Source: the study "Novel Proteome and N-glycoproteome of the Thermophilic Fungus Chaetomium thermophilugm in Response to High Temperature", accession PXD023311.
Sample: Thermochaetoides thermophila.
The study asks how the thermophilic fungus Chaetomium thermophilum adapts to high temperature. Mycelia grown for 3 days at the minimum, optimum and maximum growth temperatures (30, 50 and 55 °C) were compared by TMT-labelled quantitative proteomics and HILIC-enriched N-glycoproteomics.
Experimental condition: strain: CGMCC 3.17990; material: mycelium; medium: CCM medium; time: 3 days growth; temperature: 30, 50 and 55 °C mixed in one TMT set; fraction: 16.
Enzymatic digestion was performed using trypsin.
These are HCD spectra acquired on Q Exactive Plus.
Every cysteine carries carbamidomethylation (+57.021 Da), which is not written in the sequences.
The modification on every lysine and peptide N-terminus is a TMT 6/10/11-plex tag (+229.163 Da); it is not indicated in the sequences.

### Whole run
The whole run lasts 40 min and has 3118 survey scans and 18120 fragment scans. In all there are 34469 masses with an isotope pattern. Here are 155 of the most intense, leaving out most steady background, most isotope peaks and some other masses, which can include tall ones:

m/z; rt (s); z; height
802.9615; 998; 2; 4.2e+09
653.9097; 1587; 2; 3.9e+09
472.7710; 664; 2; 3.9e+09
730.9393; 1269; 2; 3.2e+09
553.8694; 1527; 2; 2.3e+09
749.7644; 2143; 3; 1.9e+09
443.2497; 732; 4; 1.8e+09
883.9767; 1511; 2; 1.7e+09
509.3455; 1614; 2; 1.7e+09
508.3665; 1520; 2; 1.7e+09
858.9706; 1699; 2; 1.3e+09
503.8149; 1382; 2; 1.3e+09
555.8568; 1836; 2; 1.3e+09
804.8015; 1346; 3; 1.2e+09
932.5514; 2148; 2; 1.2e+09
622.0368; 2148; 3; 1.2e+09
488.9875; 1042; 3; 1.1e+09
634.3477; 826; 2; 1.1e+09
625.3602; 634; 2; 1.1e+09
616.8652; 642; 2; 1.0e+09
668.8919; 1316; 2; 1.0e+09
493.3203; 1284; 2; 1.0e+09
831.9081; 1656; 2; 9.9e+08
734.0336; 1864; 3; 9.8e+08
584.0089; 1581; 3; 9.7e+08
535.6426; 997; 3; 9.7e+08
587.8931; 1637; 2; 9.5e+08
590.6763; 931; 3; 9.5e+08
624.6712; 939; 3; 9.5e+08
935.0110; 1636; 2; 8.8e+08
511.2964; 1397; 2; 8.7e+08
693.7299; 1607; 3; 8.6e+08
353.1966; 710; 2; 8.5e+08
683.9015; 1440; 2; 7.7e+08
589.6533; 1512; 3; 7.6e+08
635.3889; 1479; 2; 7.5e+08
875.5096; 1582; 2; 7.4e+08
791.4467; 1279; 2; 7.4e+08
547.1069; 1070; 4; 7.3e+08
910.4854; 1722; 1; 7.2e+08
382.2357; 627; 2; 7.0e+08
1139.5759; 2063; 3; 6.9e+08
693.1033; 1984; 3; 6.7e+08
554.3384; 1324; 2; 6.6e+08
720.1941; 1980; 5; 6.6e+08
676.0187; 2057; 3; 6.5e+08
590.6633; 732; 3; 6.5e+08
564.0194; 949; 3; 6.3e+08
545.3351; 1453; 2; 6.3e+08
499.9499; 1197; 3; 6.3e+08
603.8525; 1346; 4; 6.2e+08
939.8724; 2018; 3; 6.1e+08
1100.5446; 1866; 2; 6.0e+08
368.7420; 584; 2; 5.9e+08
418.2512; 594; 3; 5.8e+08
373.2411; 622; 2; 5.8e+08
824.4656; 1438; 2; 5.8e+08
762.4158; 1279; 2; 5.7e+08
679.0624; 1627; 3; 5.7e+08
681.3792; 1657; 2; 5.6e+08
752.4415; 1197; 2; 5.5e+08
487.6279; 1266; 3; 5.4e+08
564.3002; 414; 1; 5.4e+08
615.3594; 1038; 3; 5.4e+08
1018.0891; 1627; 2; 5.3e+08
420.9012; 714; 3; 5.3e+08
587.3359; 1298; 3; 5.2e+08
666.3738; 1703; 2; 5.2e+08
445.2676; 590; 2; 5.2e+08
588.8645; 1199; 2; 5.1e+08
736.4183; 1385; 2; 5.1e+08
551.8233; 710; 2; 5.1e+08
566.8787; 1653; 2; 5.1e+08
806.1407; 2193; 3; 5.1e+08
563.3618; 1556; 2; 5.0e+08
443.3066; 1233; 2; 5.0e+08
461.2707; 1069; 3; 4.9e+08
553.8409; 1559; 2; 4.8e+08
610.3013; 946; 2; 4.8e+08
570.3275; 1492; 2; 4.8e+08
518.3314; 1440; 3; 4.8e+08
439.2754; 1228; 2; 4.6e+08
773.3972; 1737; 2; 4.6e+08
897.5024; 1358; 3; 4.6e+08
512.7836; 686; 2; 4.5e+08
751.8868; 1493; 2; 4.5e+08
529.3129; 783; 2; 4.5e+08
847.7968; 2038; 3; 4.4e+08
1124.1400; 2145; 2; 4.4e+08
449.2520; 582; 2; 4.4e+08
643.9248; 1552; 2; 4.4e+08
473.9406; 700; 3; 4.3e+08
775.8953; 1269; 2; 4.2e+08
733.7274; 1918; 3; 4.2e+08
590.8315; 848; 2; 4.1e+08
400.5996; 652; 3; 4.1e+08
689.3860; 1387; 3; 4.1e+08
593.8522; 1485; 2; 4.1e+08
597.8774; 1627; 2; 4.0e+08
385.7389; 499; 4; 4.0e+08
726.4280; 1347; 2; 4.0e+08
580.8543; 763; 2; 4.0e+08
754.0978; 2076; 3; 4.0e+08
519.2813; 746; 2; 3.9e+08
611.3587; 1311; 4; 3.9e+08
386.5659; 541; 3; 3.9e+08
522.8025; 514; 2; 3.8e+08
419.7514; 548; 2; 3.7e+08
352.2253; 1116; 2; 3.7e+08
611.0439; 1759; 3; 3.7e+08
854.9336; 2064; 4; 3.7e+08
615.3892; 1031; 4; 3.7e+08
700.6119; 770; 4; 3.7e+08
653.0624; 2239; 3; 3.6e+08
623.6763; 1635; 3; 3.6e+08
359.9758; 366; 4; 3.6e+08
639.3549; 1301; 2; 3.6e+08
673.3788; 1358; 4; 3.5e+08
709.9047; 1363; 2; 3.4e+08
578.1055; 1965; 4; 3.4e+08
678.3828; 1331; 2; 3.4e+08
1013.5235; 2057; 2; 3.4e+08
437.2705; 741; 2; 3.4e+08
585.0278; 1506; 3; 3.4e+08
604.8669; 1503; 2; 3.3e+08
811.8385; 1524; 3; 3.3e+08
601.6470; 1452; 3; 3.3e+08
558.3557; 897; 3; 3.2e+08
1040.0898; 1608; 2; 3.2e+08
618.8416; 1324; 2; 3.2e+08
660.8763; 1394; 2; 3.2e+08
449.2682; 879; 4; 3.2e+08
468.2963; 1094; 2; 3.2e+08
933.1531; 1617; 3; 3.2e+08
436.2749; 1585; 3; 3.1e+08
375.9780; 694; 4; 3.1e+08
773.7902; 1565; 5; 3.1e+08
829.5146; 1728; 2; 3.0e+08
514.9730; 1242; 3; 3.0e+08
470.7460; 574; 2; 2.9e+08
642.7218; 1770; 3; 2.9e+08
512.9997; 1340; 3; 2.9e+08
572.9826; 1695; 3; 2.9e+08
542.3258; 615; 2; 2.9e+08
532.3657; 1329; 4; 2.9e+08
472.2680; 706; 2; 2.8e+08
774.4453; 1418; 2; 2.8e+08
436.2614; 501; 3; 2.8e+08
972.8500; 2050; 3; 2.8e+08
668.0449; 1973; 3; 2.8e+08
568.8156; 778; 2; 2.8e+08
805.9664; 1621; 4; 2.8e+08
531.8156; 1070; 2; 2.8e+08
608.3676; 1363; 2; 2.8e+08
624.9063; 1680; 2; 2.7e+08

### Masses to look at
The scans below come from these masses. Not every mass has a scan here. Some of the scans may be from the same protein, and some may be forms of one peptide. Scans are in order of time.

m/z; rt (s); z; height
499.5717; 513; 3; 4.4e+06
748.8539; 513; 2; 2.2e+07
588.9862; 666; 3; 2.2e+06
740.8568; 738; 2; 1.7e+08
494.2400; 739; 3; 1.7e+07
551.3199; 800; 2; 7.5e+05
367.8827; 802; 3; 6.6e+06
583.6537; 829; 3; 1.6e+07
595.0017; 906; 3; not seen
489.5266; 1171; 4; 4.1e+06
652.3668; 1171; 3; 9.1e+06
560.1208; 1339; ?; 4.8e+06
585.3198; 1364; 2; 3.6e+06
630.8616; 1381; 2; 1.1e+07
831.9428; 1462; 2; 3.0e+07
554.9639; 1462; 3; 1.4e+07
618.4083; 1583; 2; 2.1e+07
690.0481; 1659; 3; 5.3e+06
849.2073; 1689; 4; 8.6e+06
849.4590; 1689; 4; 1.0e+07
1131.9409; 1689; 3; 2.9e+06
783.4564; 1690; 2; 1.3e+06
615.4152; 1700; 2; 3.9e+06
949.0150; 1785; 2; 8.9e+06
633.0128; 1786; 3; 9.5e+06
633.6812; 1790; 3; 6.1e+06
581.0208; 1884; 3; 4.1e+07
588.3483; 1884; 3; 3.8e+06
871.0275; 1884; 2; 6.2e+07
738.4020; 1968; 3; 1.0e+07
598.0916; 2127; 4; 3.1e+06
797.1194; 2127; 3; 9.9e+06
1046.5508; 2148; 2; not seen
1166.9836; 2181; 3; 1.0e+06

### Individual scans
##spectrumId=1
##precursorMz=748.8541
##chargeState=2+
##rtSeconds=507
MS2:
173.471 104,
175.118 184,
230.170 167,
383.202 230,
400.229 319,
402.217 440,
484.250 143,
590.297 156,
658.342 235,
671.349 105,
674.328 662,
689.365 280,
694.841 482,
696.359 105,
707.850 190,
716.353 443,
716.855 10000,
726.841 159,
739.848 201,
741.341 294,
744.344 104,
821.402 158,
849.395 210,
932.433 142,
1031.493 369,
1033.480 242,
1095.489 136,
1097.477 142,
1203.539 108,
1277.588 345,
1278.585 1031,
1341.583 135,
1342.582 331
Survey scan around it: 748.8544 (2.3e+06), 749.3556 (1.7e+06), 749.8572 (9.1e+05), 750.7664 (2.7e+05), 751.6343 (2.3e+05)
Peak labels:
- 716.86: precursor-CH4SO++
- 402.22: b2
- 1031.49: y10-CH4SO
- 400.23: y4
- 689.37: b5
- 1033.48: b8-CH4SO
- 383.20: y4-NH3
- 849.40: b6
- 739.85: precursor-H2O++
- 175.12: y1
- 230.17: tag ion
- 821.40: a6
- 590.30: b4
- 484.25: y5-NH3
- 932.43: b7-CH4SO
- 1097.48: b8
- 1095.49: y10
- 671.35: b5-H2O
- 744.34: y7-CH4SO
Best hit: GDTSVCM[+15.9949]TPAGR (prob. 90%)

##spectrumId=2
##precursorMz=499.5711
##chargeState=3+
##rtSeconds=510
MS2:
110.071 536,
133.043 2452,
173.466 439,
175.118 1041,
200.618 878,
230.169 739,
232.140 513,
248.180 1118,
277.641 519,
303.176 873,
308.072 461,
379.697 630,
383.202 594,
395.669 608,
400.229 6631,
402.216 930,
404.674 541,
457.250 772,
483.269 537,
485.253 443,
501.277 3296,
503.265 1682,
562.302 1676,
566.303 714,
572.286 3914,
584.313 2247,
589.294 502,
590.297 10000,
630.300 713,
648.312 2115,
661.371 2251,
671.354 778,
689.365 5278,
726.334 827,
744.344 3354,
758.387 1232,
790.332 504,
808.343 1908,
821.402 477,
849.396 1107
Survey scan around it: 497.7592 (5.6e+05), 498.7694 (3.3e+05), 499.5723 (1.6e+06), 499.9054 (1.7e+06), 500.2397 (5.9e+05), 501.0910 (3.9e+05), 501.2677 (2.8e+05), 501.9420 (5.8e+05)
The same neutral mass as scan 1, in a different charge state and at about the same time. The peaks in common include scan 1's b2, b4, b5, b6, y1 and y4.
Peak labels:
- 590.30: b4
- 400.23: y4
- 689.37: b5
- 572.29: b4-H2O
- 744.34: y7-CH4SO
- 501.28: y5
- 133.04: immonium C(cam)
- 661.37: a5
- 584.31: y6-CH4SO
- 648.31: y6
- 808.34: y7
- 503.27: b3
- 562.30: a4
- 849.40: b6
- 175.12: y1
- 402.22: b2
- 200.62: y4++
- 303.18: y3
- 671.35: b5-H2O
- 230.17: tag ion
- 630.30: y6-H2O
- 395.67: y7-H2O++
- 383.20: y4-NH3
- 404.67: y7++
- 483.27: y5-H2O
- 232.14: y2
- 790.33: y7-H2O
- 821.40: a6
- 308.07: int(CM[+15.9949])
- 485.25: b3-H2O
Best hit: GDTSVCM[+15.9949]TPAGR (prob. 99%)

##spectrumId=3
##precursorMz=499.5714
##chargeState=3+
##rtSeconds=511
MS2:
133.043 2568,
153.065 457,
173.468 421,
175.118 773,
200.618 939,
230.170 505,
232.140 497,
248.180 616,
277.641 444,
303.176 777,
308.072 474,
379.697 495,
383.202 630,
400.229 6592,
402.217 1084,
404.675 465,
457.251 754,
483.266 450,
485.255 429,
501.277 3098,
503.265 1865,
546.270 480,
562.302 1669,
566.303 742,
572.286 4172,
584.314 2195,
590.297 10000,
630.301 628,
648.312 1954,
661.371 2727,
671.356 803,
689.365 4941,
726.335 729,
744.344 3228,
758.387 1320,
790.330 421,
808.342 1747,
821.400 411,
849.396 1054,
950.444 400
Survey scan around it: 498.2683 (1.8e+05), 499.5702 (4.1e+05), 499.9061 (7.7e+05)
Same precursor as scan 2 and at about the same time. Shared peaks include scan 2's y2, y3, y4, y4++, y5, y6, y7 and y7++.
Peak labels:
- 590.30: b4
- 400.23: y4
- 689.37: b5
- 572.29: b4-H2O
- 744.34: y7-CH4SO
- 501.28: y5
- 661.37: a5
- 133.04: immonium C(cam)
- 584.31: y6-CH4SO
- 648.31: y6
- 503.27: b3
- 808.34: y7
- 562.30: a4
- 402.22: b2
- 849.40: b6
- 200.62: y4++
- 671.36: b5-H2O
- 303.18: y3
- 175.12: y1
- 383.20: y4-NH3
- 630.30: y6-H2O
- 230.17: tag ion
- 232.14: y2
- 308.07: int(CM[+15.9949])
- 404.68: y7++
- 483.27: y5-H2O
- 485.26: b3-H2O
- 790.33: y7-H2O
- 821.40: a6
Best hit: GDTSVCM[+15.9949]TPAGR (prob. 99%)

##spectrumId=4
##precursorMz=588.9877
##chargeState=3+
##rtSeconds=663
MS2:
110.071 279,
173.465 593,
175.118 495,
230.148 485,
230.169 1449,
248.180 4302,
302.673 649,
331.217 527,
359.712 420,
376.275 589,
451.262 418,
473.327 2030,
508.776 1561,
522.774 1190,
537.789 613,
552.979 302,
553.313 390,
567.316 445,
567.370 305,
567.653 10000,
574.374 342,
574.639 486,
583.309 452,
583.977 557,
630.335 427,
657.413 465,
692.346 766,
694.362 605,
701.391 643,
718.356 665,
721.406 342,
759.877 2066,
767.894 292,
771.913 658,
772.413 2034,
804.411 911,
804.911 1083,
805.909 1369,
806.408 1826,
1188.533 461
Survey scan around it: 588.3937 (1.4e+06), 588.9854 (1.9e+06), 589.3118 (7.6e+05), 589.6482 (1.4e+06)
Peak labels:
- 567.65: precursor-CH4SO+++
- 473.33: y2
- 230.17: tag ion
- 522.77: b7++
- 701.39: b4-NH3
- 376.28: y1
- 657.41: y4-CH4SO
- 583.31: precursor-NH3+++
- 359.71: b4++
- 721.41: y4
- 574.37: y3
Best hit: FQGRPNDM[+15.9949]TPK (prob. 90%)

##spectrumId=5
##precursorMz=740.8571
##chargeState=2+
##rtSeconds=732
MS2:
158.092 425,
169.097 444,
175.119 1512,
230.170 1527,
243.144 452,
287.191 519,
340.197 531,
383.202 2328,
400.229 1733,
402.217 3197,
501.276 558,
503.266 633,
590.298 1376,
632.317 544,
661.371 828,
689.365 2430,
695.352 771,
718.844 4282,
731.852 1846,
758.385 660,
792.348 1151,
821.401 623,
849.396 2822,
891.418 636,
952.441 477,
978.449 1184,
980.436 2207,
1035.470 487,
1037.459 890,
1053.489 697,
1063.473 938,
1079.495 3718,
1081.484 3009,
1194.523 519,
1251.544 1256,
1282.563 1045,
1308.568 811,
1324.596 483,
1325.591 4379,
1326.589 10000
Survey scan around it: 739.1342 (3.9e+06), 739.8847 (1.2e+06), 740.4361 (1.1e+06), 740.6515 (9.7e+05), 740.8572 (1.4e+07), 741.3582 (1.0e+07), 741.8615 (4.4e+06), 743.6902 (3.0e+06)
Relative to scan 2, this peptide measures about 15.99 Da lighter. Shared peaks include scan 2's b2, b3, b4, b5, b6, y1, y4 and y5. Moved by the same mass: that scan's y6 to 632.32, y7 to 792.35.
Peak labels:
- 1079.50: y10
- 402.22: b2
- 1081.48: b8
- 849.40: b6
- 689.37: b5
- 383.20: y4-NH3
- 980.44: b7
- 731.85: precursor-H2O++
- 400.23: y4
- 230.17: tag ion
- 175.12: y1
- 590.30: b4
- 978.45: y9
- 792.35: y7
- 1063.47: b8-H2O
- 661.37: a5
- 1053.49: a8
- 891.42: y8
- 503.27: b3
- 821.40: a6
- 501.28: y5
- 632.32: y6
- 287.19: b1
- 1194.52: y11
- 952.44: a7
- 169.10: int(PA)
- 158.09: y1-NH3
Best hit: GDTSVCMTPAGR (prob. 99%)

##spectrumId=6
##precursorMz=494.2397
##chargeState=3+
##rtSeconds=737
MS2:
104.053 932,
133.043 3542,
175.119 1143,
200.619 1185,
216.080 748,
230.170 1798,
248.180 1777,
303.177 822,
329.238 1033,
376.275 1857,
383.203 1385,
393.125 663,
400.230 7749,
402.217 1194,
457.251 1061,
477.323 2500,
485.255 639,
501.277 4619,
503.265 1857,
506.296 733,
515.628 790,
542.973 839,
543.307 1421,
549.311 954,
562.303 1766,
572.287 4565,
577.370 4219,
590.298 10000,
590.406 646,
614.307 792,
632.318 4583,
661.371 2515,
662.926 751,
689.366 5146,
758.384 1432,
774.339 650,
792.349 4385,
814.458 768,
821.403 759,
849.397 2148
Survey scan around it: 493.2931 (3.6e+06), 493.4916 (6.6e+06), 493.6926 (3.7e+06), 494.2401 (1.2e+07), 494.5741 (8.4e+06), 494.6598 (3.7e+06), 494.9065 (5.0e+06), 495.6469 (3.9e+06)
The same neutral mass as scan 5, at another charge and at about the same time. Shared peaks include scan 5's b4, b5, b6, y1, y4, y5, y6 and y7.
Peak labels:
- 590.30: b4
- 400.23: y4
- 689.37: b5
- 501.28: y5
- 632.32: y6
- 572.29: b4-H2O
- 792.35: y7
- 133.04: immonium C(cam)
- 661.37: a5
- 849.40: b6
- 503.27: b3
- 230.17: tag ion
- 562.30: a4
- 383.20: y4-NH3
- 402.22: b2
- 200.62: y4++
- 175.12: y1
- 104.05: immonium M
- 303.18: y3
- 614.31: y6-H2O
- 821.40: a6
- 393.13: int(CMT)
- 774.34: y7-H2O
- 485.26: b3-H2O
Best hit: GDTSVCMTPAGR (prob. 99%)

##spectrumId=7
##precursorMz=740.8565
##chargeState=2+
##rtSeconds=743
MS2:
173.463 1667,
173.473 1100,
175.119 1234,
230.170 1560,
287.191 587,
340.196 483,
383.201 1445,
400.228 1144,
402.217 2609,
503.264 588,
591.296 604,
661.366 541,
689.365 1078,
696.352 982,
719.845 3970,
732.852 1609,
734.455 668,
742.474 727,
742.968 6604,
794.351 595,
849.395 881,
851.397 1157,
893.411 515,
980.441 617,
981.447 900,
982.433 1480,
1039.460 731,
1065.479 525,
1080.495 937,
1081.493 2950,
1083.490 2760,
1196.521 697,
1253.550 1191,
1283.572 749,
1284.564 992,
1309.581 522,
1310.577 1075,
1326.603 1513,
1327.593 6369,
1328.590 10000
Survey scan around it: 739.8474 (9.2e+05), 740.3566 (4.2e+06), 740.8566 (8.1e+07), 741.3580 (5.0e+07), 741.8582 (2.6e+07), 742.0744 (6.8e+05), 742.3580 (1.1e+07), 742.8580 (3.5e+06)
The same neutral mass as scan 6, at another charge and at about the same time. The peaks in common include that scan's b2, b3, b5, b6, y1 and y4.
Peak labels:
- 1081.49: b8
- 402.22: b2
- 230.17: tag ion
- 383.20: y4-NH3
- 175.12: y1
- 400.23: y4
- 689.37: b5
- 849.40: b6
- 980.44: b7
- 503.26: b3
- 287.19: b1
- 661.37: a5
Best hit: GDTSVCMTPAGR (prob. 99%)

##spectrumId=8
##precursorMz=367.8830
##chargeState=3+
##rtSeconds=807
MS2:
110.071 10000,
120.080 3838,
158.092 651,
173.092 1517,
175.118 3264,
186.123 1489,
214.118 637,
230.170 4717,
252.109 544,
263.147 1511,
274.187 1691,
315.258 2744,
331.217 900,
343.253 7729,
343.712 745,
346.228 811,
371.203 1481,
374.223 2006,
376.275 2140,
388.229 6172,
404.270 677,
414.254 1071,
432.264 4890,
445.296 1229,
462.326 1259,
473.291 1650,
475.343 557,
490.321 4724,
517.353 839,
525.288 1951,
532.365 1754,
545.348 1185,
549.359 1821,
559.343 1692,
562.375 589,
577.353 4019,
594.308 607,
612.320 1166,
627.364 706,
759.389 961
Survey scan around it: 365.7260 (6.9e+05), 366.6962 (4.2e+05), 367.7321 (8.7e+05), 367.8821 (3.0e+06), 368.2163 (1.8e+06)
Peak labels:
- 110.07: immonium H
- 343.25: b1
- 388.23: y3
- 490.32: b2
- 230.17: tag ion
- 577.35: b3
- 120.08: immonium F
- 175.12: y1
- 315.26: a1
- 525.29: y4
- 549.36: a3
- 559.34: b3-H2O
- 274.19: y2
- 263.15: y4++
- 186.12: int(NV-CO)
- 371.20: y3-NH3
- 462.33: a2
- 612.32: y5
- 759.39: y6
- 158.09: y1-NH3
- 214.12: int(NV)
- 594.31: y5-H2O
- 252.11: int(HN)
Best hit: LFSHNVR (prob. 99%)

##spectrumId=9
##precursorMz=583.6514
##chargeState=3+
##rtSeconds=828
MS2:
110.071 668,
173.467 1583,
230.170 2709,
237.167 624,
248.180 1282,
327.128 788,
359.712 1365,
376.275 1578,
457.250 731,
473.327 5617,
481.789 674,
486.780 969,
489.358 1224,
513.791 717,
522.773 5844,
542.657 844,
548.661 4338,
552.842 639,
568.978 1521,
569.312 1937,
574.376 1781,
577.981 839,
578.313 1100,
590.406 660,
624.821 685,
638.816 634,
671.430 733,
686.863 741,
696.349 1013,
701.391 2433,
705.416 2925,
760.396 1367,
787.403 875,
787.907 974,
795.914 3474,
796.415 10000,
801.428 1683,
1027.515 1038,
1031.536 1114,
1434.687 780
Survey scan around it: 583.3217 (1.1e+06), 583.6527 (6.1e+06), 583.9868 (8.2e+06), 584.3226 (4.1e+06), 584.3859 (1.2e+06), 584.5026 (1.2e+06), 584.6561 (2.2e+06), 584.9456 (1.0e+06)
Against scan 4, the neutral mass is about 16.01 Da lighter. Recurring here: scan 4's b4++, b7++, y1, y2 and y3.
Peak labels:
- 522.77: b7++
- 473.33: y2
- 705.42: y4
- 230.17: tag ion
- 701.39: b4-NH3
- 574.38: y3
- 376.28: y1
- 359.71: b4++
- 1031.54: y7
- 578.31: precursor-NH3+++ iso1
- 1027.52: b7-NH3
- 577.98: precursor-NH3+++
- 327.13: int(PND)
- 686.86: y10++
- 638.82: b9++
- 237.17: y2++
Best hit: FQGRPNDMTPK (prob. 90%)

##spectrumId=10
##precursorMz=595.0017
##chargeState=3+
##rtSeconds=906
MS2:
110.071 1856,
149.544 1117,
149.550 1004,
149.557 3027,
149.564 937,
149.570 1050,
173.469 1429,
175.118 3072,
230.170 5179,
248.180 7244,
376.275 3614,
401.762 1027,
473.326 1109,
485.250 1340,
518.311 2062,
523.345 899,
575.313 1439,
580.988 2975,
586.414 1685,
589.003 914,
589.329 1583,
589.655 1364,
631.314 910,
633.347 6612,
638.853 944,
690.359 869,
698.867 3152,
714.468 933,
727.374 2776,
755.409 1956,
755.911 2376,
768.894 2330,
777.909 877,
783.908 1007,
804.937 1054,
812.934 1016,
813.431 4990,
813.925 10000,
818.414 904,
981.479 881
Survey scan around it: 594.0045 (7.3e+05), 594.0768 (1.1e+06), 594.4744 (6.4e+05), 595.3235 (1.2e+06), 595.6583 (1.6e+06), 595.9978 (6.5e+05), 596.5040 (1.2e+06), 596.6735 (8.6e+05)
Peak labels:
- 230.17: tag ion
- 698.87: b8++
- 175.12: y1
- 755.91: b9++ iso1
- 518.31: y4
- 755.41: b9++
- 589.33: precursor-NH3+++
- 804.94: b10++
- 401.76: b3++
- 589.00: precursor-H2O+++
- 818.41: y7
- 981.48: y8
- 690.36: y6
Best hit: KSQYQGDMLVR (prob. 99%)

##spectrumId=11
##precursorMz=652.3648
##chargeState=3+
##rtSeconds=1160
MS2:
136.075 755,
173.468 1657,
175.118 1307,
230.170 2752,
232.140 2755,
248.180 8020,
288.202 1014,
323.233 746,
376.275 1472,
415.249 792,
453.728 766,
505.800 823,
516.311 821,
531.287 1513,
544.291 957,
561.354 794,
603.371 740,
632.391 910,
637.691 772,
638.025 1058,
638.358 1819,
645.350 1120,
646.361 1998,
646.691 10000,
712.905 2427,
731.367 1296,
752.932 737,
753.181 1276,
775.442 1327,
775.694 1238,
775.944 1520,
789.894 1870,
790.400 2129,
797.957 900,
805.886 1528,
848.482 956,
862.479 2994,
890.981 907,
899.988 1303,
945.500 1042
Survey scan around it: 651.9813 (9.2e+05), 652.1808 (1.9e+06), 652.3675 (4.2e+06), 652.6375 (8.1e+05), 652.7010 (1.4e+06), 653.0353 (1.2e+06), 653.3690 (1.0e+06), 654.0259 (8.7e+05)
Peak labels:
- 646.69: precursor-NH3+++
- 862.48: b13++
- 232.14: y2
- 230.17: tag ion
- 712.91: b10++
- 646.36: precursor-H2O+++
- 531.29: y5
- 175.12: y1
- 731.37: y7
- 945.50: y9
- 890.98: b14++
- 797.96: b12++
- 505.80: b6++
Best hit: RRPIEETLAEIGEGR (prob. 90%)

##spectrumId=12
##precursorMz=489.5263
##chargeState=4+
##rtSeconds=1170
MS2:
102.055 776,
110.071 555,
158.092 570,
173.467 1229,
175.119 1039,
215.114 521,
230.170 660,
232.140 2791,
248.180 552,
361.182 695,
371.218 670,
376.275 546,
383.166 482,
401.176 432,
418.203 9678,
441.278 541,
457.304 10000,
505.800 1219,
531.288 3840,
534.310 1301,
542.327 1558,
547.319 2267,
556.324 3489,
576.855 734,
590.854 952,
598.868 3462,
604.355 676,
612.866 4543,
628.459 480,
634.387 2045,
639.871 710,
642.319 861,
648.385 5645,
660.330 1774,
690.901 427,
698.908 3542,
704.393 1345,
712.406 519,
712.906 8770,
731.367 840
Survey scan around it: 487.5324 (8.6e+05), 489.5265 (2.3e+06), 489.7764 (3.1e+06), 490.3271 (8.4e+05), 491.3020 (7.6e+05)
Same neutral mass as scan 11, at another charge and at about the same time. Recurring here: that scan's b6++, b10++, y1, y2, y5 and y7.
Peak labels:
- 418.20: y4
- 712.91: b10++
- 648.39: b9++
- 612.87: b8++
- 531.29: y5
- 556.32: b7++
- 232.14: y2
- 547.32: b7-H2O++
- 660.33: y6
- 704.39: b10-NH3++
- 505.80: b6++
- 175.12: y1
- 642.32: y6-H2O
- 731.37: y7
- 102.06: immonium E
- 639.87: b9-NH3++
- 361.18: y3
- 604.36: b8-NH3++
- 371.22: b7+++
- 230.17: tag ion
- 158.09: y1-NH3
- 441.28: b5++
- 215.11: y2-NH3
- 401.18: y4-NH3
Best hit: RRPIEETLAEIGEGR (prob. 99%)

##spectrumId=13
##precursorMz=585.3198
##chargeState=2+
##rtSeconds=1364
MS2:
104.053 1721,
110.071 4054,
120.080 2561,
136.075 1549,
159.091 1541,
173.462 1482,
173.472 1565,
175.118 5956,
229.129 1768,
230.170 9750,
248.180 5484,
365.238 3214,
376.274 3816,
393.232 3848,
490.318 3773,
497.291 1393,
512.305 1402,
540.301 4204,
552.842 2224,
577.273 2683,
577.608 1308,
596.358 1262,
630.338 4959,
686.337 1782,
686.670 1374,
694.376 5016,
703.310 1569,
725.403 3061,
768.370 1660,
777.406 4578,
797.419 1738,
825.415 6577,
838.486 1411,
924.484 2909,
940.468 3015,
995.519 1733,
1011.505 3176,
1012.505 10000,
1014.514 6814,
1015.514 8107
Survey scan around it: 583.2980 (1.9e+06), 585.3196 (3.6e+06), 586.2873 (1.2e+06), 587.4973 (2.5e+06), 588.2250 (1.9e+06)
Peak labels:
- 230.17: tag ion
- 825.42: b5
- 175.12: y1
- 694.38: b4
- 630.34: y6
- 777.41: y7
- 540.30: b2
- 393.23: b1
- 365.24: a1
- 924.48: b6
- 120.08: immonium F
- 229.13: y2-NH3
- 797.42: a5
- 995.52: b7
- 104.05: immonium M
- 136.08: immonium Y
- 512.31: a2
Best hit: YFPGMVAR (prob. 99%)

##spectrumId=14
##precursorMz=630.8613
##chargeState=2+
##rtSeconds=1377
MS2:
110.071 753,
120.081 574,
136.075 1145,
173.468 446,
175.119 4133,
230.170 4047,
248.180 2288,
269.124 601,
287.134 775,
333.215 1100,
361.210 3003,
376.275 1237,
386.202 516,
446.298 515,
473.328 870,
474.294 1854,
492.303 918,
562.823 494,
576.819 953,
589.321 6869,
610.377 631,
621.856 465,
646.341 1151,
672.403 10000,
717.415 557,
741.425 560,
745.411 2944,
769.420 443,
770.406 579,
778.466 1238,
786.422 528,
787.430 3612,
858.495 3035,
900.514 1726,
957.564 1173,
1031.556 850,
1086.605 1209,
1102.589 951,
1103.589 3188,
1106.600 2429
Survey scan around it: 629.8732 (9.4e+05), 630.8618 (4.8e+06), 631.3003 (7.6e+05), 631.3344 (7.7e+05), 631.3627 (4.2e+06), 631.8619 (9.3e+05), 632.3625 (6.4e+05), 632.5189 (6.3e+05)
Peak labels:
- 175.12: y1
- 230.17: tag ion
- 858.50: b5
- 745.41: b4
- 1086.61: b7
- 957.56: b6
- 287.13: y2-NH3
- 717.42: a4
- 386.20: y3-NH3
- 621.86: precursor-H2O++
Best hit: ETERLVER (prob. 70%)

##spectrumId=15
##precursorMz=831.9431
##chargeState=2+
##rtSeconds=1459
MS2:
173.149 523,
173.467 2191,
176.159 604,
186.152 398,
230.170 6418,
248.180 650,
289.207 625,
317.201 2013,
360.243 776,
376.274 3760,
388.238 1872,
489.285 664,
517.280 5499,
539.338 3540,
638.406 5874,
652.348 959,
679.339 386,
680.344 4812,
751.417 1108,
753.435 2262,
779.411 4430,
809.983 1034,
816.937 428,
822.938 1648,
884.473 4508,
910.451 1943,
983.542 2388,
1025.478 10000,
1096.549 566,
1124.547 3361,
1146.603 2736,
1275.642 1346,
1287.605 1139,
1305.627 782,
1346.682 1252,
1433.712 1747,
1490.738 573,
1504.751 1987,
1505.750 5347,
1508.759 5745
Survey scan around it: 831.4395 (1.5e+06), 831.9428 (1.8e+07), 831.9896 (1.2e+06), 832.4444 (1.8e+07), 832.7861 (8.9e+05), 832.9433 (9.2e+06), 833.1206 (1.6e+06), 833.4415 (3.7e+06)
Peak labels:
- 1025.48: b7
- 230.17: tag ion
- 638.41: y3
- 517.28: b3
- 680.34: b4
- 884.47: y5
- 779.41: b5
- 376.27: y1
- 539.34: y2
- 1124.55: b8
- 1146.60: y7
- 983.54: y6
- 753.44: y4
- 317.20: b1
- 910.45: b6
- 388.24: b2
- 822.94: precursor-H2O++
- 1275.64: y8
- 1346.68: y9
- 1287.61: b9
- 751.42: a5
- 652.35: a4
- 360.24: a2
- 489.29: a3
- 289.21: a1
- 1096.55: a8
Best hit: SAEYVMDVYK (prob. 99%)

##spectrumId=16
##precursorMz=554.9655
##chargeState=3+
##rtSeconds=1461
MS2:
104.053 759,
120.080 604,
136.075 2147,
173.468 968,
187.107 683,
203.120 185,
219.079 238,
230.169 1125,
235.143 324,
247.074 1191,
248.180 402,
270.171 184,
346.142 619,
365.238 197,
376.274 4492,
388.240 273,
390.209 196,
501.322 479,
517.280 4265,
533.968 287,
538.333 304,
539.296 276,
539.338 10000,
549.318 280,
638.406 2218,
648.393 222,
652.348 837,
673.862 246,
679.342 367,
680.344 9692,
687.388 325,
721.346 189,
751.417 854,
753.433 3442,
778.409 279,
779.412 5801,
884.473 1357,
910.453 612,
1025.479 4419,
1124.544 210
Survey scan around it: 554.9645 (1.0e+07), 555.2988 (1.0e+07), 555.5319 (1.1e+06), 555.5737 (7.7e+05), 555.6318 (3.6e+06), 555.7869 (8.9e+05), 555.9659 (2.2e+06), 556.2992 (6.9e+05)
Same neutral mass as scan 15, at another charge and at about the same time. Shared peaks include scan 15's b6, b7, b8, y1, y2, y3, y4 and y5.
Peak labels:
- 539.34: y2
- 680.34: b4
- 779.41: b5
- 376.27: y1
- 1025.48: b7
- 517.28: b3
- 753.43: y4
- 638.41: y3
- 136.08: immonium Y
- 884.47: y5
- 247.07: int(MD)
- 230.17: tag ion
- 751.42: a5
- 652.35: a4
- 104.05: immonium M
- 346.14: int(VMD)
- 910.45: b6
- 388.24: b2
- 219.08: int(MD-CO)
- 1124.54: b8
- 270.17: y2++
Best hit: SAEYVMDVYK (prob. 99%)

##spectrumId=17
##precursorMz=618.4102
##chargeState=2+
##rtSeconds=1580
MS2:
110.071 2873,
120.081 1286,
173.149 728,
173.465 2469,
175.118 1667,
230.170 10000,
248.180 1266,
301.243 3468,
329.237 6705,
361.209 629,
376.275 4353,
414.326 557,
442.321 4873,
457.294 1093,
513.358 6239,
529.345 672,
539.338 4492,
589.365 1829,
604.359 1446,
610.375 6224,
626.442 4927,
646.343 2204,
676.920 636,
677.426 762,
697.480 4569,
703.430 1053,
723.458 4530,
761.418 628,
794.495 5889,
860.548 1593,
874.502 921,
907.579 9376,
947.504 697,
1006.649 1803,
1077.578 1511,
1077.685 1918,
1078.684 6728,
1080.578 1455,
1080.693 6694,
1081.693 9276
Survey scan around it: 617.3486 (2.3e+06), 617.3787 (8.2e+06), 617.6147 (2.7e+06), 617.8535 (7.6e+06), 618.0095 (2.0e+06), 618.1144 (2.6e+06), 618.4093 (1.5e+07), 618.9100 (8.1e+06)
Peak labels:
- 230.17: tag ion
- 907.58: y6
- 329.24: b1
- 513.36: b3
- 610.38: y3
- 794.50: y5
- 626.44: b4
- 442.32: b2
- 697.48: b5
- 723.46: y4
- 539.34: y2
- 376.28: y1
- 301.24: a1
- 860.55: b6
- 414.33: a2
Best hit: VLALAYK (prob. 99%)

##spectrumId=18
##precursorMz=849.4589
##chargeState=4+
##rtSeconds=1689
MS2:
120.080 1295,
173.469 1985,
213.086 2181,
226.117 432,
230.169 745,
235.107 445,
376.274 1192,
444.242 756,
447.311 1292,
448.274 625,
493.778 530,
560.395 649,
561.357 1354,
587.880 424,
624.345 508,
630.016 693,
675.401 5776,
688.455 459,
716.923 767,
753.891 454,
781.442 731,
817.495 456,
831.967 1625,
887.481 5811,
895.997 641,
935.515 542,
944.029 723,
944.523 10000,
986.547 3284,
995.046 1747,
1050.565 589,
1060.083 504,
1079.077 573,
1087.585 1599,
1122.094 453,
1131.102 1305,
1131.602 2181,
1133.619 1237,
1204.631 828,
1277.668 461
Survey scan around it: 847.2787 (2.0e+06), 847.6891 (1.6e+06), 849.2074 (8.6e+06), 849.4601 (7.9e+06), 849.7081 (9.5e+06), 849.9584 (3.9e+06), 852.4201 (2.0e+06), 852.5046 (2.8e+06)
Peak labels:
- 944.52: y12++
- 887.48: b6
- 675.40: b4
- 986.55: b7
- 213.09: int(PD)
- 1131.60: y16++ iso1
- 995.05: y13++
- 831.97: y10++
- 1087.59: y15++
- 561.36: b3
- 1131.10: y16++
- 120.08: immonium F
- 447.31: y2
- 1133.62: b8
- 376.27: y1
- 1204.63: y17++
- 716.92: y8++
- 230.17: tag ion
- 781.44: y9++
- 630.02: y12+++
- 560.40: y3
- 896.00: y11++
- 448.27: b2
- 1050.57: y14-NH3++
- 1079.08: y15-NH3++
- 935.52: y12-H2O++
- 1277.67: b10
- 688.46: y4
- 817.50: y5
- 1122.09: y16-H2O++
- 235.11: int(FS)
- 226.12: int(PQ)
- 587.88: y6++
Best hit: FALNPDVFSGQTPQTEEEKEQLAK at M+1 (prob. 99%)

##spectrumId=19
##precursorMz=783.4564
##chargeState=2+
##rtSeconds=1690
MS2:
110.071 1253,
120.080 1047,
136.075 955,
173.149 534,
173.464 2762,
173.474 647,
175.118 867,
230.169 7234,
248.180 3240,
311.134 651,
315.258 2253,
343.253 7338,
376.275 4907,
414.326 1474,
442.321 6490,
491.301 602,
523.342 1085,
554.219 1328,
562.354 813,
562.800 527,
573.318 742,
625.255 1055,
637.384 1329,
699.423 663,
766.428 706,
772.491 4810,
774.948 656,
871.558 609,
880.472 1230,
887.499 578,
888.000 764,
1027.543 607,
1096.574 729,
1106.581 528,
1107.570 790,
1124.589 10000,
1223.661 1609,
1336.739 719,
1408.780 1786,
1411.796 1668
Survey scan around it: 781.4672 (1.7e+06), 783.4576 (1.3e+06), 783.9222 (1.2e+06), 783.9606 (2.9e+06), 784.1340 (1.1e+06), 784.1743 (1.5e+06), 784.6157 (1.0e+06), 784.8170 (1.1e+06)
Peak labels:
- 1124.59: y7
- 343.25: b1
- 230.17: tag ion
- 442.32: b2
- 376.28: y1
- 315.26: a1
- 1223.66: y8
- 414.33: a2
- 637.38: y3
- 880.47: y5
- 523.34: y2
- 120.08: immonium F
- 1107.57: y7-NH3
- 766.43: y4
- 774.95: precursor-NH3++
- 1027.54: y6
- 1106.58: y7-H2O
- 562.80: y7++
Best hit: LVPFNENFK (prob. 99%)

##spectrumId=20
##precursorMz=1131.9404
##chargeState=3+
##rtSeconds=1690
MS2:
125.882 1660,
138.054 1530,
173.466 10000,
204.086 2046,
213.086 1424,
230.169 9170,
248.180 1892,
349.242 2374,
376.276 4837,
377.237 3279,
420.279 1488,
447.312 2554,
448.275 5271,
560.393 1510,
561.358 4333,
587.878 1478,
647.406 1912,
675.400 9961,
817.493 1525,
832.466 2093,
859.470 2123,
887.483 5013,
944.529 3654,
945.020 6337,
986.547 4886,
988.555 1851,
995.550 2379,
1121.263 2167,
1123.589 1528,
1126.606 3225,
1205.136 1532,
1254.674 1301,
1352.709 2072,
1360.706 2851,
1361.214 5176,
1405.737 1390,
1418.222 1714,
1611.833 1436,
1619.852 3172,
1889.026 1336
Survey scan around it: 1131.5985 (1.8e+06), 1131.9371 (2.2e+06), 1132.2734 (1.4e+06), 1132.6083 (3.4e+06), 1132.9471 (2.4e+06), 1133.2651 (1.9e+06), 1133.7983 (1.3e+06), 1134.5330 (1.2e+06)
Peak labels:
- 675.40: b4
- 230.17: tag ion
- 448.28: b2
- 887.48: b6
- 986.55: b7
- 376.28: y1
- 561.36: b3
- 944.53: y12++
- 377.24: b1
- 447.31: y2
- 349.24: a1
- 647.41: a4
- 817.49: y5
- 560.39: y3
- 420.28: a2
- 587.88: y6++
- 213.09: int(PD)
- 1405.74: b11
Best hit: FALNPDVFSGQTPQTEEEKEQLAK (prob. 99%)

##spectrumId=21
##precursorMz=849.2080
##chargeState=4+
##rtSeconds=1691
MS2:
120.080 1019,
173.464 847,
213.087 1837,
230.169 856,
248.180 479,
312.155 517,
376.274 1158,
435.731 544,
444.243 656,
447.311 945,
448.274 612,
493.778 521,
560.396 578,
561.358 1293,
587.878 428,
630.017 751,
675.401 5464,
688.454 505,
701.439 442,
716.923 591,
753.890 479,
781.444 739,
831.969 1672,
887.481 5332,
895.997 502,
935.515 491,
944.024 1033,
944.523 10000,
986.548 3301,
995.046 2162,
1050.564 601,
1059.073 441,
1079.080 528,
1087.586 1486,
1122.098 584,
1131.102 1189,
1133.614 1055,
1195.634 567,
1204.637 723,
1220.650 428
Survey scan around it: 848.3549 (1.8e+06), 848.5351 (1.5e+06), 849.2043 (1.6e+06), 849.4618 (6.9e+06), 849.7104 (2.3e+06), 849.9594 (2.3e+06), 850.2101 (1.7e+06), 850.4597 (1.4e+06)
Same neutral mass as scan 20, at another charge and at about the same time. Recurring here: scan 20's b4, b6, b7, y1, y2, y3, y6++ and y12++.
Peak labels:
- 944.52: y12++
- 675.40: b4
- 887.48: b6
- 986.55: b7
- 995.05: y13++
- 213.09: int(PD)
- 831.97: y10++
- 1087.59: y15++
- 561.36: b3
- 1131.10: y16++
- 376.27: y1
- 1133.61: b8
- 120.08: immonium F
- 447.31: y2
- 230.17: tag ion
- 630.02: y12+++
- 781.44: y9++
- 1204.64: y17++
- 448.27: b2
- 1050.56: y14-NH3++
- 716.92: y8++
- 1122.10: y16-H2O++
- 560.40: y3
- 1195.63: y17-H2O++
- 1079.08: y15-NH3++
- 312.16: int(PDV)
- 688.45: y4
- 896.00: y11++
- 935.52: y12-H2O++
- 1059.07: y14++
- 1220.65: b9
- 587.88: y6++
Best hit: FALNPDVFSGQTPQTEEEKEQLAK (prob. 99%)

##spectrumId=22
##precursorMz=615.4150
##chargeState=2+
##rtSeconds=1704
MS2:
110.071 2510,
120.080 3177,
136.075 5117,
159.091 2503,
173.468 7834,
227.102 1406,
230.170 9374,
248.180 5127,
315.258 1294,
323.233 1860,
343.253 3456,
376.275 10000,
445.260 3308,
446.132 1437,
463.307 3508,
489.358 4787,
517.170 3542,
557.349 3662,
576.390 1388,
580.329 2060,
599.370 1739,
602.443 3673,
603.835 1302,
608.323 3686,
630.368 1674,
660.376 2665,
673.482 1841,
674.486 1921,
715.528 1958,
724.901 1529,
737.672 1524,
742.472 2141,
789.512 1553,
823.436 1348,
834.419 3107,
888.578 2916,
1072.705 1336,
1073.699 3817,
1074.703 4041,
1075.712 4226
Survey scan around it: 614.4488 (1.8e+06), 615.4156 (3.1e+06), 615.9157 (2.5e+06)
Peak labels:
- 376.28: y1
- 230.17: tag ion
- 489.36: y2
- 557.35: b3
- 343.25: b1
- 673.48: y4
- 315.26: a1
Best hit: LVDLALK (prob. 95%)

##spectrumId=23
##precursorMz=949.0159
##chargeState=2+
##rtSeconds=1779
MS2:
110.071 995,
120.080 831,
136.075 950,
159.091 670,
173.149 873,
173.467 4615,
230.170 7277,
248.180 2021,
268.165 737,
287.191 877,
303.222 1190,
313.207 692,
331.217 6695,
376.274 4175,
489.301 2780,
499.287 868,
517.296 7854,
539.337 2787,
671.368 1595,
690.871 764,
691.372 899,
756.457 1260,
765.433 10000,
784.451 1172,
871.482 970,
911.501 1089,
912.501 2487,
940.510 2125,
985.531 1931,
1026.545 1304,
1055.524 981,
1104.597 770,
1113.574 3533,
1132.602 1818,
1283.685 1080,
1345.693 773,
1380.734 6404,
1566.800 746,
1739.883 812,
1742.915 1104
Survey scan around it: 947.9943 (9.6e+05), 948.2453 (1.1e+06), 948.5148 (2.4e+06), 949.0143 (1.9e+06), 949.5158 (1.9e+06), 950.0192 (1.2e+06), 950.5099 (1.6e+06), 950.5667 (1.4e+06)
Peak labels:
- 765.43: y4
- 517.30: b2
- 230.17: tag ion
- 331.22: b1
- 1380.73: y10
- 376.27: y1
- 1113.57: y7
- 539.34: y2
- 489.30: a2
- 912.50: y5
- 940.51: precursor-NH3++
- 985.53: b7
- 1132.60: b8
- 671.37: b4
- 1026.55: y6
- 756.46: a5
- 303.22: a1
- 784.45: b5
- 1283.69: y9
- 871.48: b6
- 136.08: immonium Y
- 691.37: y10++ iso1
- 499.29: b2-H2O
- 120.08: immonium F
- 1104.60: a8
- 690.87: y10++
- 1566.80: y11
- 268.17: int(PGI)
- 159.09: immonium W
Best hit: TWPGISNFPEYK (prob. 99%)

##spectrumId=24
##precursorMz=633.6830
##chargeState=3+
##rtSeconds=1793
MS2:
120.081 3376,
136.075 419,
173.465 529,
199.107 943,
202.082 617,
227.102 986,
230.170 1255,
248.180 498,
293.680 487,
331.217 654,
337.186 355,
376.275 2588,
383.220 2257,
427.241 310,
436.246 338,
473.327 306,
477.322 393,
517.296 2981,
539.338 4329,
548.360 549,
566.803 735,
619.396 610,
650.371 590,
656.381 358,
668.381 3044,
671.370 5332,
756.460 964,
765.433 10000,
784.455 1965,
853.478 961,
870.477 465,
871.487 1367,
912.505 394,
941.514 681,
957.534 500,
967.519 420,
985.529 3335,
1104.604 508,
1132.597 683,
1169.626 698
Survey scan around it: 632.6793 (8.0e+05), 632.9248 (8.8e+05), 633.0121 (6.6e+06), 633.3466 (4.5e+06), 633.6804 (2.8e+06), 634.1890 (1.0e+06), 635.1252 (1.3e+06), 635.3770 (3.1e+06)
Peak labels:
- 765.43: y4
- 671.37: b4
- 539.34: y2
- 120.08: immonium F
- 985.53: b7
- 668.38: y3
- 517.30: b2
- 376.28: y1
- 383.22: y4++
- 784.46: b5
- 871.49: b6
- 230.17: tag ion
- 227.10: int(PE)
- 756.46: a5
- 853.48: b6-H2O
- 199.11: int(PE-CO)
- 1132.60: b8
- 331.22: b1
- 202.08: int(SN)
- 650.37: y3-H2O
- 1104.60: a8
- 957.53: a7
- 967.52: b7-H2O
- 136.08: immonium Y
- 912.51: y5
Best hit: TWPGISNFPEYK at M+2 (prob. 99%)

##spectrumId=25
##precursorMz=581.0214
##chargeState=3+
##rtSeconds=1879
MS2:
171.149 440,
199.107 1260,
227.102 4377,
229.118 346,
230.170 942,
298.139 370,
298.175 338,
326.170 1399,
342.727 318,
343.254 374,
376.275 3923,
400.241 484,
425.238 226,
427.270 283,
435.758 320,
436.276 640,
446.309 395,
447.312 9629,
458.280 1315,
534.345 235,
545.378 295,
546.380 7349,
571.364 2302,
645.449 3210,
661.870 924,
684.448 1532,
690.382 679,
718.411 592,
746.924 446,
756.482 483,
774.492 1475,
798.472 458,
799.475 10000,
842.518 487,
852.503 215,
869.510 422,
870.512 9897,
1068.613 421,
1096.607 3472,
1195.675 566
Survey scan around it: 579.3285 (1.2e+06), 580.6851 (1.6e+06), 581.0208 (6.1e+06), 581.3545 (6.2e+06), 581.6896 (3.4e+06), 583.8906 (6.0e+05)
Peak labels:
- 799.48: b5
- 870.51: b6
- 447.31: y2
- 546.38: y3
- 227.10: int(PE)
- 376.28: y1
- 1096.61: b8
- 645.45: y4
- 571.36: b3
- 684.45: b4
- 774.49: y5
- 326.17: int(PEV)
- 458.28: b2
- 199.11: int(PE-CO)
- 230.17: tag ion
- 436.28: y6++
- 1195.68: b9
- 842.52: a6
- 756.48: y5-H2O
- 1068.61: a8
- 343.25: b1
- 298.14: int(APE)
- 229.12: int(DL)
- 427.27: y6-H2O++
- 425.24: int(PEVV)
- 852.50: b6-H2O
Best hit: IDLLDAPEVVAK (prob. 99%)

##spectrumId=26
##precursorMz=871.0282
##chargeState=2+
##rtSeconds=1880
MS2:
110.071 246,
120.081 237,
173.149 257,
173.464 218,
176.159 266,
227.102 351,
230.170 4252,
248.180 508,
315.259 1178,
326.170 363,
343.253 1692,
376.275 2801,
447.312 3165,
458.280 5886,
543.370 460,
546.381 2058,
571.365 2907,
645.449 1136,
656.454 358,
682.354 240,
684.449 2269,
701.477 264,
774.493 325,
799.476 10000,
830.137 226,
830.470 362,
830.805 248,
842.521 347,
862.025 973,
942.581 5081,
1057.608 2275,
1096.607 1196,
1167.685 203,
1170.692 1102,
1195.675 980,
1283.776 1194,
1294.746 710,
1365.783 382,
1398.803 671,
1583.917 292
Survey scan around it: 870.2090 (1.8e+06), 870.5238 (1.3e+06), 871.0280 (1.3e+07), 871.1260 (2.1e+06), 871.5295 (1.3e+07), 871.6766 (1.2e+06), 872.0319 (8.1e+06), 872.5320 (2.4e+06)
The same neutral mass as scan 25, in a different charge state and at about the same time. The peaks in common include that scan's b5, b8, b9, y1, y2, y3, y4 and y5.
Peak labels:
- 799.48: b5
- 458.28: b2
- 942.58: y7
- 230.17: tag ion
- 447.31: y2
- 571.37: b3
- 376.28: y1
- 1057.61: y8
- 684.45: b4
- 546.38: y3
- 343.25: b1
- 1096.61: b8
- 1283.78: y10
- 315.26: a1
- 645.45: y4
- 1170.69: y9
- 1195.68: b9
- 862.03: precursor-H2O++
- 1294.75: b10
- 1398.80: y11
- 543.37: a3
- 1365.78: b11
- 326.17: int(PEV)
- 656.45: a4
- 227.10: int(PE)
- 774.49: y5
- 1167.69: a9
Best hit: IDLLDAPEVVAK (prob. 98%)

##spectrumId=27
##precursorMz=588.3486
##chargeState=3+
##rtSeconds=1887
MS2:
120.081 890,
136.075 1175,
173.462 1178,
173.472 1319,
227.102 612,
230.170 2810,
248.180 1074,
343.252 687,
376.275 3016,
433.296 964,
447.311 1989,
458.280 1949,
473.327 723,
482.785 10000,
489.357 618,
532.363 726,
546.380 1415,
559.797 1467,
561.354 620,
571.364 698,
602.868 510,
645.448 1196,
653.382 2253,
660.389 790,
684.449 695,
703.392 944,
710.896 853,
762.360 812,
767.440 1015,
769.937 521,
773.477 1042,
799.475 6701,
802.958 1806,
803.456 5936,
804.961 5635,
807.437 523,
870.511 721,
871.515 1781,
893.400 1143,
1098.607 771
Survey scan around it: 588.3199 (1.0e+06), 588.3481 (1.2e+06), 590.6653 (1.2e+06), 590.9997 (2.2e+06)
Relative to scan 25, this peptide measures about 21.98 Da heavier. The peaks in common include that scan's b3, b4, b5, b6, y1, y2, y3 and y4.
Peak labels:
- 482.79: y7++
- 799.48: b5
- 376.28: y1
- 230.17: tag ion
- 653.38: y10++
- 447.31: y2
- 458.28: b2
- 546.38: y3
- 645.45: y4
- 710.90: y11++
- 870.51: b6
- 571.36: b3
- 684.45: b4
- 343.25: b1
Best hit: IDLLDAPEVVAK plus a sodium ion in place of a proton (+21.982 Da), site not determined (prob. 90%)

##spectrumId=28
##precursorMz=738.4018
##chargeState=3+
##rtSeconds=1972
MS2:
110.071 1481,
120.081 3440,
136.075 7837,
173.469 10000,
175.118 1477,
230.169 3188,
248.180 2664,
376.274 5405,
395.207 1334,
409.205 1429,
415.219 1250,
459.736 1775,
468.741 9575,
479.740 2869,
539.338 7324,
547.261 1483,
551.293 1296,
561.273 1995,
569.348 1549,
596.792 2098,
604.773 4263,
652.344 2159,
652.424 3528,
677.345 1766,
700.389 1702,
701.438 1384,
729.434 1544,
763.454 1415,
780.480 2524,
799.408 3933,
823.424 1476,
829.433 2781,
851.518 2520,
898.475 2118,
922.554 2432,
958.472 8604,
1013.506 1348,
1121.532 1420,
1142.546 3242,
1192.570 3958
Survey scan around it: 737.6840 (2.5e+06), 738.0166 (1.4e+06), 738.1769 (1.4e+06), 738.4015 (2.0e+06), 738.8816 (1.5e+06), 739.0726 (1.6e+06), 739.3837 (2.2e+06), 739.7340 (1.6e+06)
Peak labels:
- 958.47: b6
- 136.08: immonium Y
- 539.34: y2
- 376.27: y1
- 1192.57: b8
- 652.42: y3
- 230.17: tag ion
- 829.43: b5
- 780.48: y4
- 851.52: y5
- 922.55: y6
- 700.39: b4
- 569.35: b3
- 1121.53: b7
- 763.45: y4-NH3
Best hit: EPLMEEYAVAAQIYK (prob. 99%)

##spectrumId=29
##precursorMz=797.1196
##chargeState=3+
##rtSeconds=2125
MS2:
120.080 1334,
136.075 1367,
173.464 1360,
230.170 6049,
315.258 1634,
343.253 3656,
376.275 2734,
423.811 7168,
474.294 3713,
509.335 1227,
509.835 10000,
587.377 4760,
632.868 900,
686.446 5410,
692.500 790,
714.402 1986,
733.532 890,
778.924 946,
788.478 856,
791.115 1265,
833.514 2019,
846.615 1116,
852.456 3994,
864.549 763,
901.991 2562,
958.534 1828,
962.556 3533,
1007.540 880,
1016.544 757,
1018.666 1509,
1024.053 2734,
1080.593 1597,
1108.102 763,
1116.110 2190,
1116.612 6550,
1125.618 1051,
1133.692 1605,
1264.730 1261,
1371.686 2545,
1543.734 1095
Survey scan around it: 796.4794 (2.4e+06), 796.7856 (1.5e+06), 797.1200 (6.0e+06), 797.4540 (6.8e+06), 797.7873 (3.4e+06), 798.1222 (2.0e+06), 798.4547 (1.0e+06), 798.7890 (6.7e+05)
Peak labels:
- 509.84: y5++
- 423.81: y3++
- 230.17: tag ion
- 686.45: b4
- 587.38: b3
- 852.46: y10++
- 474.29: b2
- 343.25: b1
- 962.56: b6
- 376.28: y1
- 1024.05: y13++
- 901.99: y11++
- 1371.69: b9
- 833.51: b5
- 714.40: y8++
- 958.53: y12++
- 315.26: a1
- 1133.69: y6
- 1018.67: y5
- 136.08: immonium Y
- 120.08: immonium F
- 791.12: precursor-H2O+++
- 1264.73: y7
- 846.62: y3
- 1543.73: b11
- 1125.62: b7
- 778.92: y9++
- 632.87: y7++
- 733.53: y2
- 1007.54: b13++
Best hit: LMLVFEYMDGDLKK (prob. 99%)

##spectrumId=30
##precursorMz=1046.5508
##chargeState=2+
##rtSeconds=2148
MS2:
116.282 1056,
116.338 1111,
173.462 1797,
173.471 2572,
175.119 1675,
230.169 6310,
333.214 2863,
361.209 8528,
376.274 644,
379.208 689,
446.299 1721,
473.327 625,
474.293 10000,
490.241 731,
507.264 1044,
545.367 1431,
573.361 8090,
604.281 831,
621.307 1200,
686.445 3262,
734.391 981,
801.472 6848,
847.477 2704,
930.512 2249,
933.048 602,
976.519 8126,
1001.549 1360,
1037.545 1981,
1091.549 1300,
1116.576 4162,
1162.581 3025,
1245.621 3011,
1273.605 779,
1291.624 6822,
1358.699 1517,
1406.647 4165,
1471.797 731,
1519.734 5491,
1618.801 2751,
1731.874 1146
Peak labels:
- 474.29: b2
- 361.21: b1
- 976.52: y8
- 573.36: b3
- 801.47: b5
- 1291.62: y11
- 230.17: tag ion
- 1519.73: y13
- 1406.65: y12
- 1116.58: b8
- 686.45: b4
- 1162.58: y10
- 1245.62: b9
- 333.21: a1
- 1618.80: y14
- 847.48: y7
- 930.51: b6
- 1037.55: precursor-H2O++
- 446.30: a2
- 175.12: y1
- 1358.70: b10
- 545.37: a3
- 1001.55: b7
- 1091.55: y9
- 621.31: y5
- 1731.87: y15
- 507.26: y4
- 734.39: y6
- 604.28: y5-NH3
- 1273.61: y11-H2O
- 490.24: y4-NH3
- 1471.80: b11
- 379.21: y3
Best hit: MLVLDEADELLNQGFR (prob. 99%)

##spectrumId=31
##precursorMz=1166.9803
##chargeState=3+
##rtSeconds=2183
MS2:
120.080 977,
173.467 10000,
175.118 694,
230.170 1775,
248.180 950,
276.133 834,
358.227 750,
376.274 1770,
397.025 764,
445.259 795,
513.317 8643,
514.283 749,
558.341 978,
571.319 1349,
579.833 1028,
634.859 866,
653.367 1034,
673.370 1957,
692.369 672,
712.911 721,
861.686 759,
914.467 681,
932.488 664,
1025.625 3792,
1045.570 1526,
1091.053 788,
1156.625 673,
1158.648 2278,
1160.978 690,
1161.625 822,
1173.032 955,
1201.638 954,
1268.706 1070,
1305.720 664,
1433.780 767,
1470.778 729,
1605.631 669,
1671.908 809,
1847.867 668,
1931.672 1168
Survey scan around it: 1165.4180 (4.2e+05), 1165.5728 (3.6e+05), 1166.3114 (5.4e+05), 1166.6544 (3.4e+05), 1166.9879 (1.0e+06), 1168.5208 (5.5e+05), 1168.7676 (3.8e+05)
Peak labels:
- 513.32: y7++
- 1025.63: y7
- 1158.65: b9
- 673.37: b4
- 230.17: tag ion
- 1045.57: b8
- 571.32: y5
- 1268.71: y9
- 558.34: b3
- 120.08: immonium F
- 634.86: y9++
- 276.13: int(FQ)
- 1161.63: y19-NH3++
- 445.26: b2
- 1433.78: b11
- 358.23: b1
- 175.12: y1
- 914.47: b7-H2O
- 692.37: y10++
- 932.49: b7
- 1305.72: b10
Best hit: QSIN[+0.9840]SATLLFQLAQALALDQDPKPAVER at M+2 (prob. 90%)

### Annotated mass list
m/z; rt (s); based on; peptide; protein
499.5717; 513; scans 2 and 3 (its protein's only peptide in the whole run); GDTSVCM[+15.9949]TPAGR; Uncharacterized protein (G0S1D2) (rests on one peptide)
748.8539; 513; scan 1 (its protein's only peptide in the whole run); GDTSVCM[+15.9949]TPAGR; Uncharacterized protein (G0S1D2) (rests on one peptide)
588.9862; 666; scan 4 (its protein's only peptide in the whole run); FQGRPNDM[+15.9949]TPK; Holocytochrome c-type synthase (G0S9M6) (rests on one peptide)
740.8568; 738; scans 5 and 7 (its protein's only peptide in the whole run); GDTSVCMTPAGR; Uncharacterized protein (G0S1D2) (rests on one peptide)
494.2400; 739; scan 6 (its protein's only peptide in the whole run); GDTSVCMTPAGR; Uncharacterized protein (G0S1D2) (rests on one peptide)
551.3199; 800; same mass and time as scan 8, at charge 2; LFSHNVR; AMP deaminase (G0RZJ7)
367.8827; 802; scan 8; LFSHNVR; AMP deaminase (G0RZJ7)
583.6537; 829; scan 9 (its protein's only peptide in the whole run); FQGRPNDMTPK; Holocytochrome c-type synthase (G0S9M6) (rests on one peptide)
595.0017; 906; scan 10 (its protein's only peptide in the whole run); KSQYQGDMLVR; BNA4 (rests on one peptide)
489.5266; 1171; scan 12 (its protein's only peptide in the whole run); RRPIEETLAEIGEGR; NADH-ubiquinone oxidoreductase-like protein (G0S2B3) (rests on one peptide)
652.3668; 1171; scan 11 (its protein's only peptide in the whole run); RRPIEETLAEIGEGR; NADH-ubiquinone oxidoreductase-like protein (G0S2B3) (rests on one peptide)
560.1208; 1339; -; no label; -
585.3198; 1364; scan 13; YFPGMVAR; AMP deaminase (G0RZJ7)
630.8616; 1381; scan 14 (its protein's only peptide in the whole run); ETERLVER (uncertain); Uncharacterized protein (G0S848), if the peptide is right (rests on one peptide)
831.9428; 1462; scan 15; SAEYVMDVYK; Tyrosine--tRNA ligase (G0S9B8)
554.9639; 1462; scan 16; SAEYVMDVYK; Tyrosine--tRNA ligase (G0S9B8)
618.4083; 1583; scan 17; VLALAYK; Cation-transporting ATPase-like protein (G0S4Z4)
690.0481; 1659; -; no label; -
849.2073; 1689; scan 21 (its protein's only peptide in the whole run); FALNPDVFSGQTPQTEEEKEQLAK; CLU1 (rests on one peptide)
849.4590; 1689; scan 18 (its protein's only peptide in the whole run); FALNPDVFSGQTPQTEEEKEQLAK at M+1; CLU1 (rests on one peptide)
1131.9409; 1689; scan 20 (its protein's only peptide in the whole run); FALNPDVFSGQTPQTEEEKEQLAK; CLU1 (rests on one peptide)
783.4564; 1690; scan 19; LVPFNENFK; Cation-transporting ATPase-like protein (G0S4Z4)
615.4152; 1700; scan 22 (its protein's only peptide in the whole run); LVDLALK; 26S proteasome regulatory subunit rpn9-like protein (G0SB34) (rests on one peptide)
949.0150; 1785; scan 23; TWPGISNFPEYK; Negative regulator of the PHO system (G0S6A2)
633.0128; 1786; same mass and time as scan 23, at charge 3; TWPGISNFPEYK; Negative regulator of the PHO system (G0S6A2)
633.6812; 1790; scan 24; TWPGISNFPEYK at M+2; Negative regulator of the PHO system (G0S6A2)
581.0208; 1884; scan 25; IDLLDAPEVVAK; Tyrosine--tRNA ligase (G0S9B8)
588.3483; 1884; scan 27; IDLLDAPEVVAK with a sodium ion in place of a proton (+21.982 Da) (unlocalised); Tyrosine--tRNA ligase (G0S9B8)
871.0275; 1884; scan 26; IDLLDAPEVVAK; Tyrosine--tRNA ligase (G0S9B8)
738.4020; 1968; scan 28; EPLMEEYAVAAQIYK; AMP deaminase (G0RZJ7)
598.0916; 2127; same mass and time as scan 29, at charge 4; LMLVFEYMDGDLKK; Negative regulator of the PHO system (G0S6A2)
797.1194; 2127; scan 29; LMLVFEYMDGDLKK; Negative regulator of the PHO system (G0S6A2)
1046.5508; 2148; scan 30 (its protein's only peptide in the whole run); MLVLDEADELLNQGFR; RNA helicase (G0S768) (rests on one peptide)
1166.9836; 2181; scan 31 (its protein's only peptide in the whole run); QSIN[+0.9840]SATLLFQLAQALALDQDPKPAVER at M+2; CLU1 (rests on one peptide)

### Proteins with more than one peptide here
- Scans 8, 13 and 28: 3 peptides of AMP deaminase (CTHT_0003200, G0RZJ7, Chaetomium thermophilum). These scans cover residues 666-672, 876-890 and 1116-1123 of its 1142 residues.
- Scans 15, 16, 25, 26 and 27: 2 peptides of Tyrosine--tRNA ligase (CTHT_0045260, G0S9B8, Chaetomium thermophilum). These scans cover residues 126-135 and 232-243 of its 399 residues.
- Scans 17 and 19: 2 peptides of Cation-transporting ATPase-like protein (CTHT_0032200, G0S4Z4, Chaetomium thermophilum). These scans cover residues 675-681 and 1221-1229 of its 1328 residues.
- Scans 18, 20, 21 and 31: 2 peptides of Clustered mitochondria protein homolog (CLU1, G0S6Y4, Chaetomium thermophilum). These scans cover residues 663-686 and 1118-1145 of its 1276 residues.
- Scans 23, 24 and 29: 2 peptides of Negative regulator of the PHO system (CTHT_0026030, G0S6A2, Chaetomium thermophilum). These scans cover residues 81-94 and 232-243 of its 376 residues.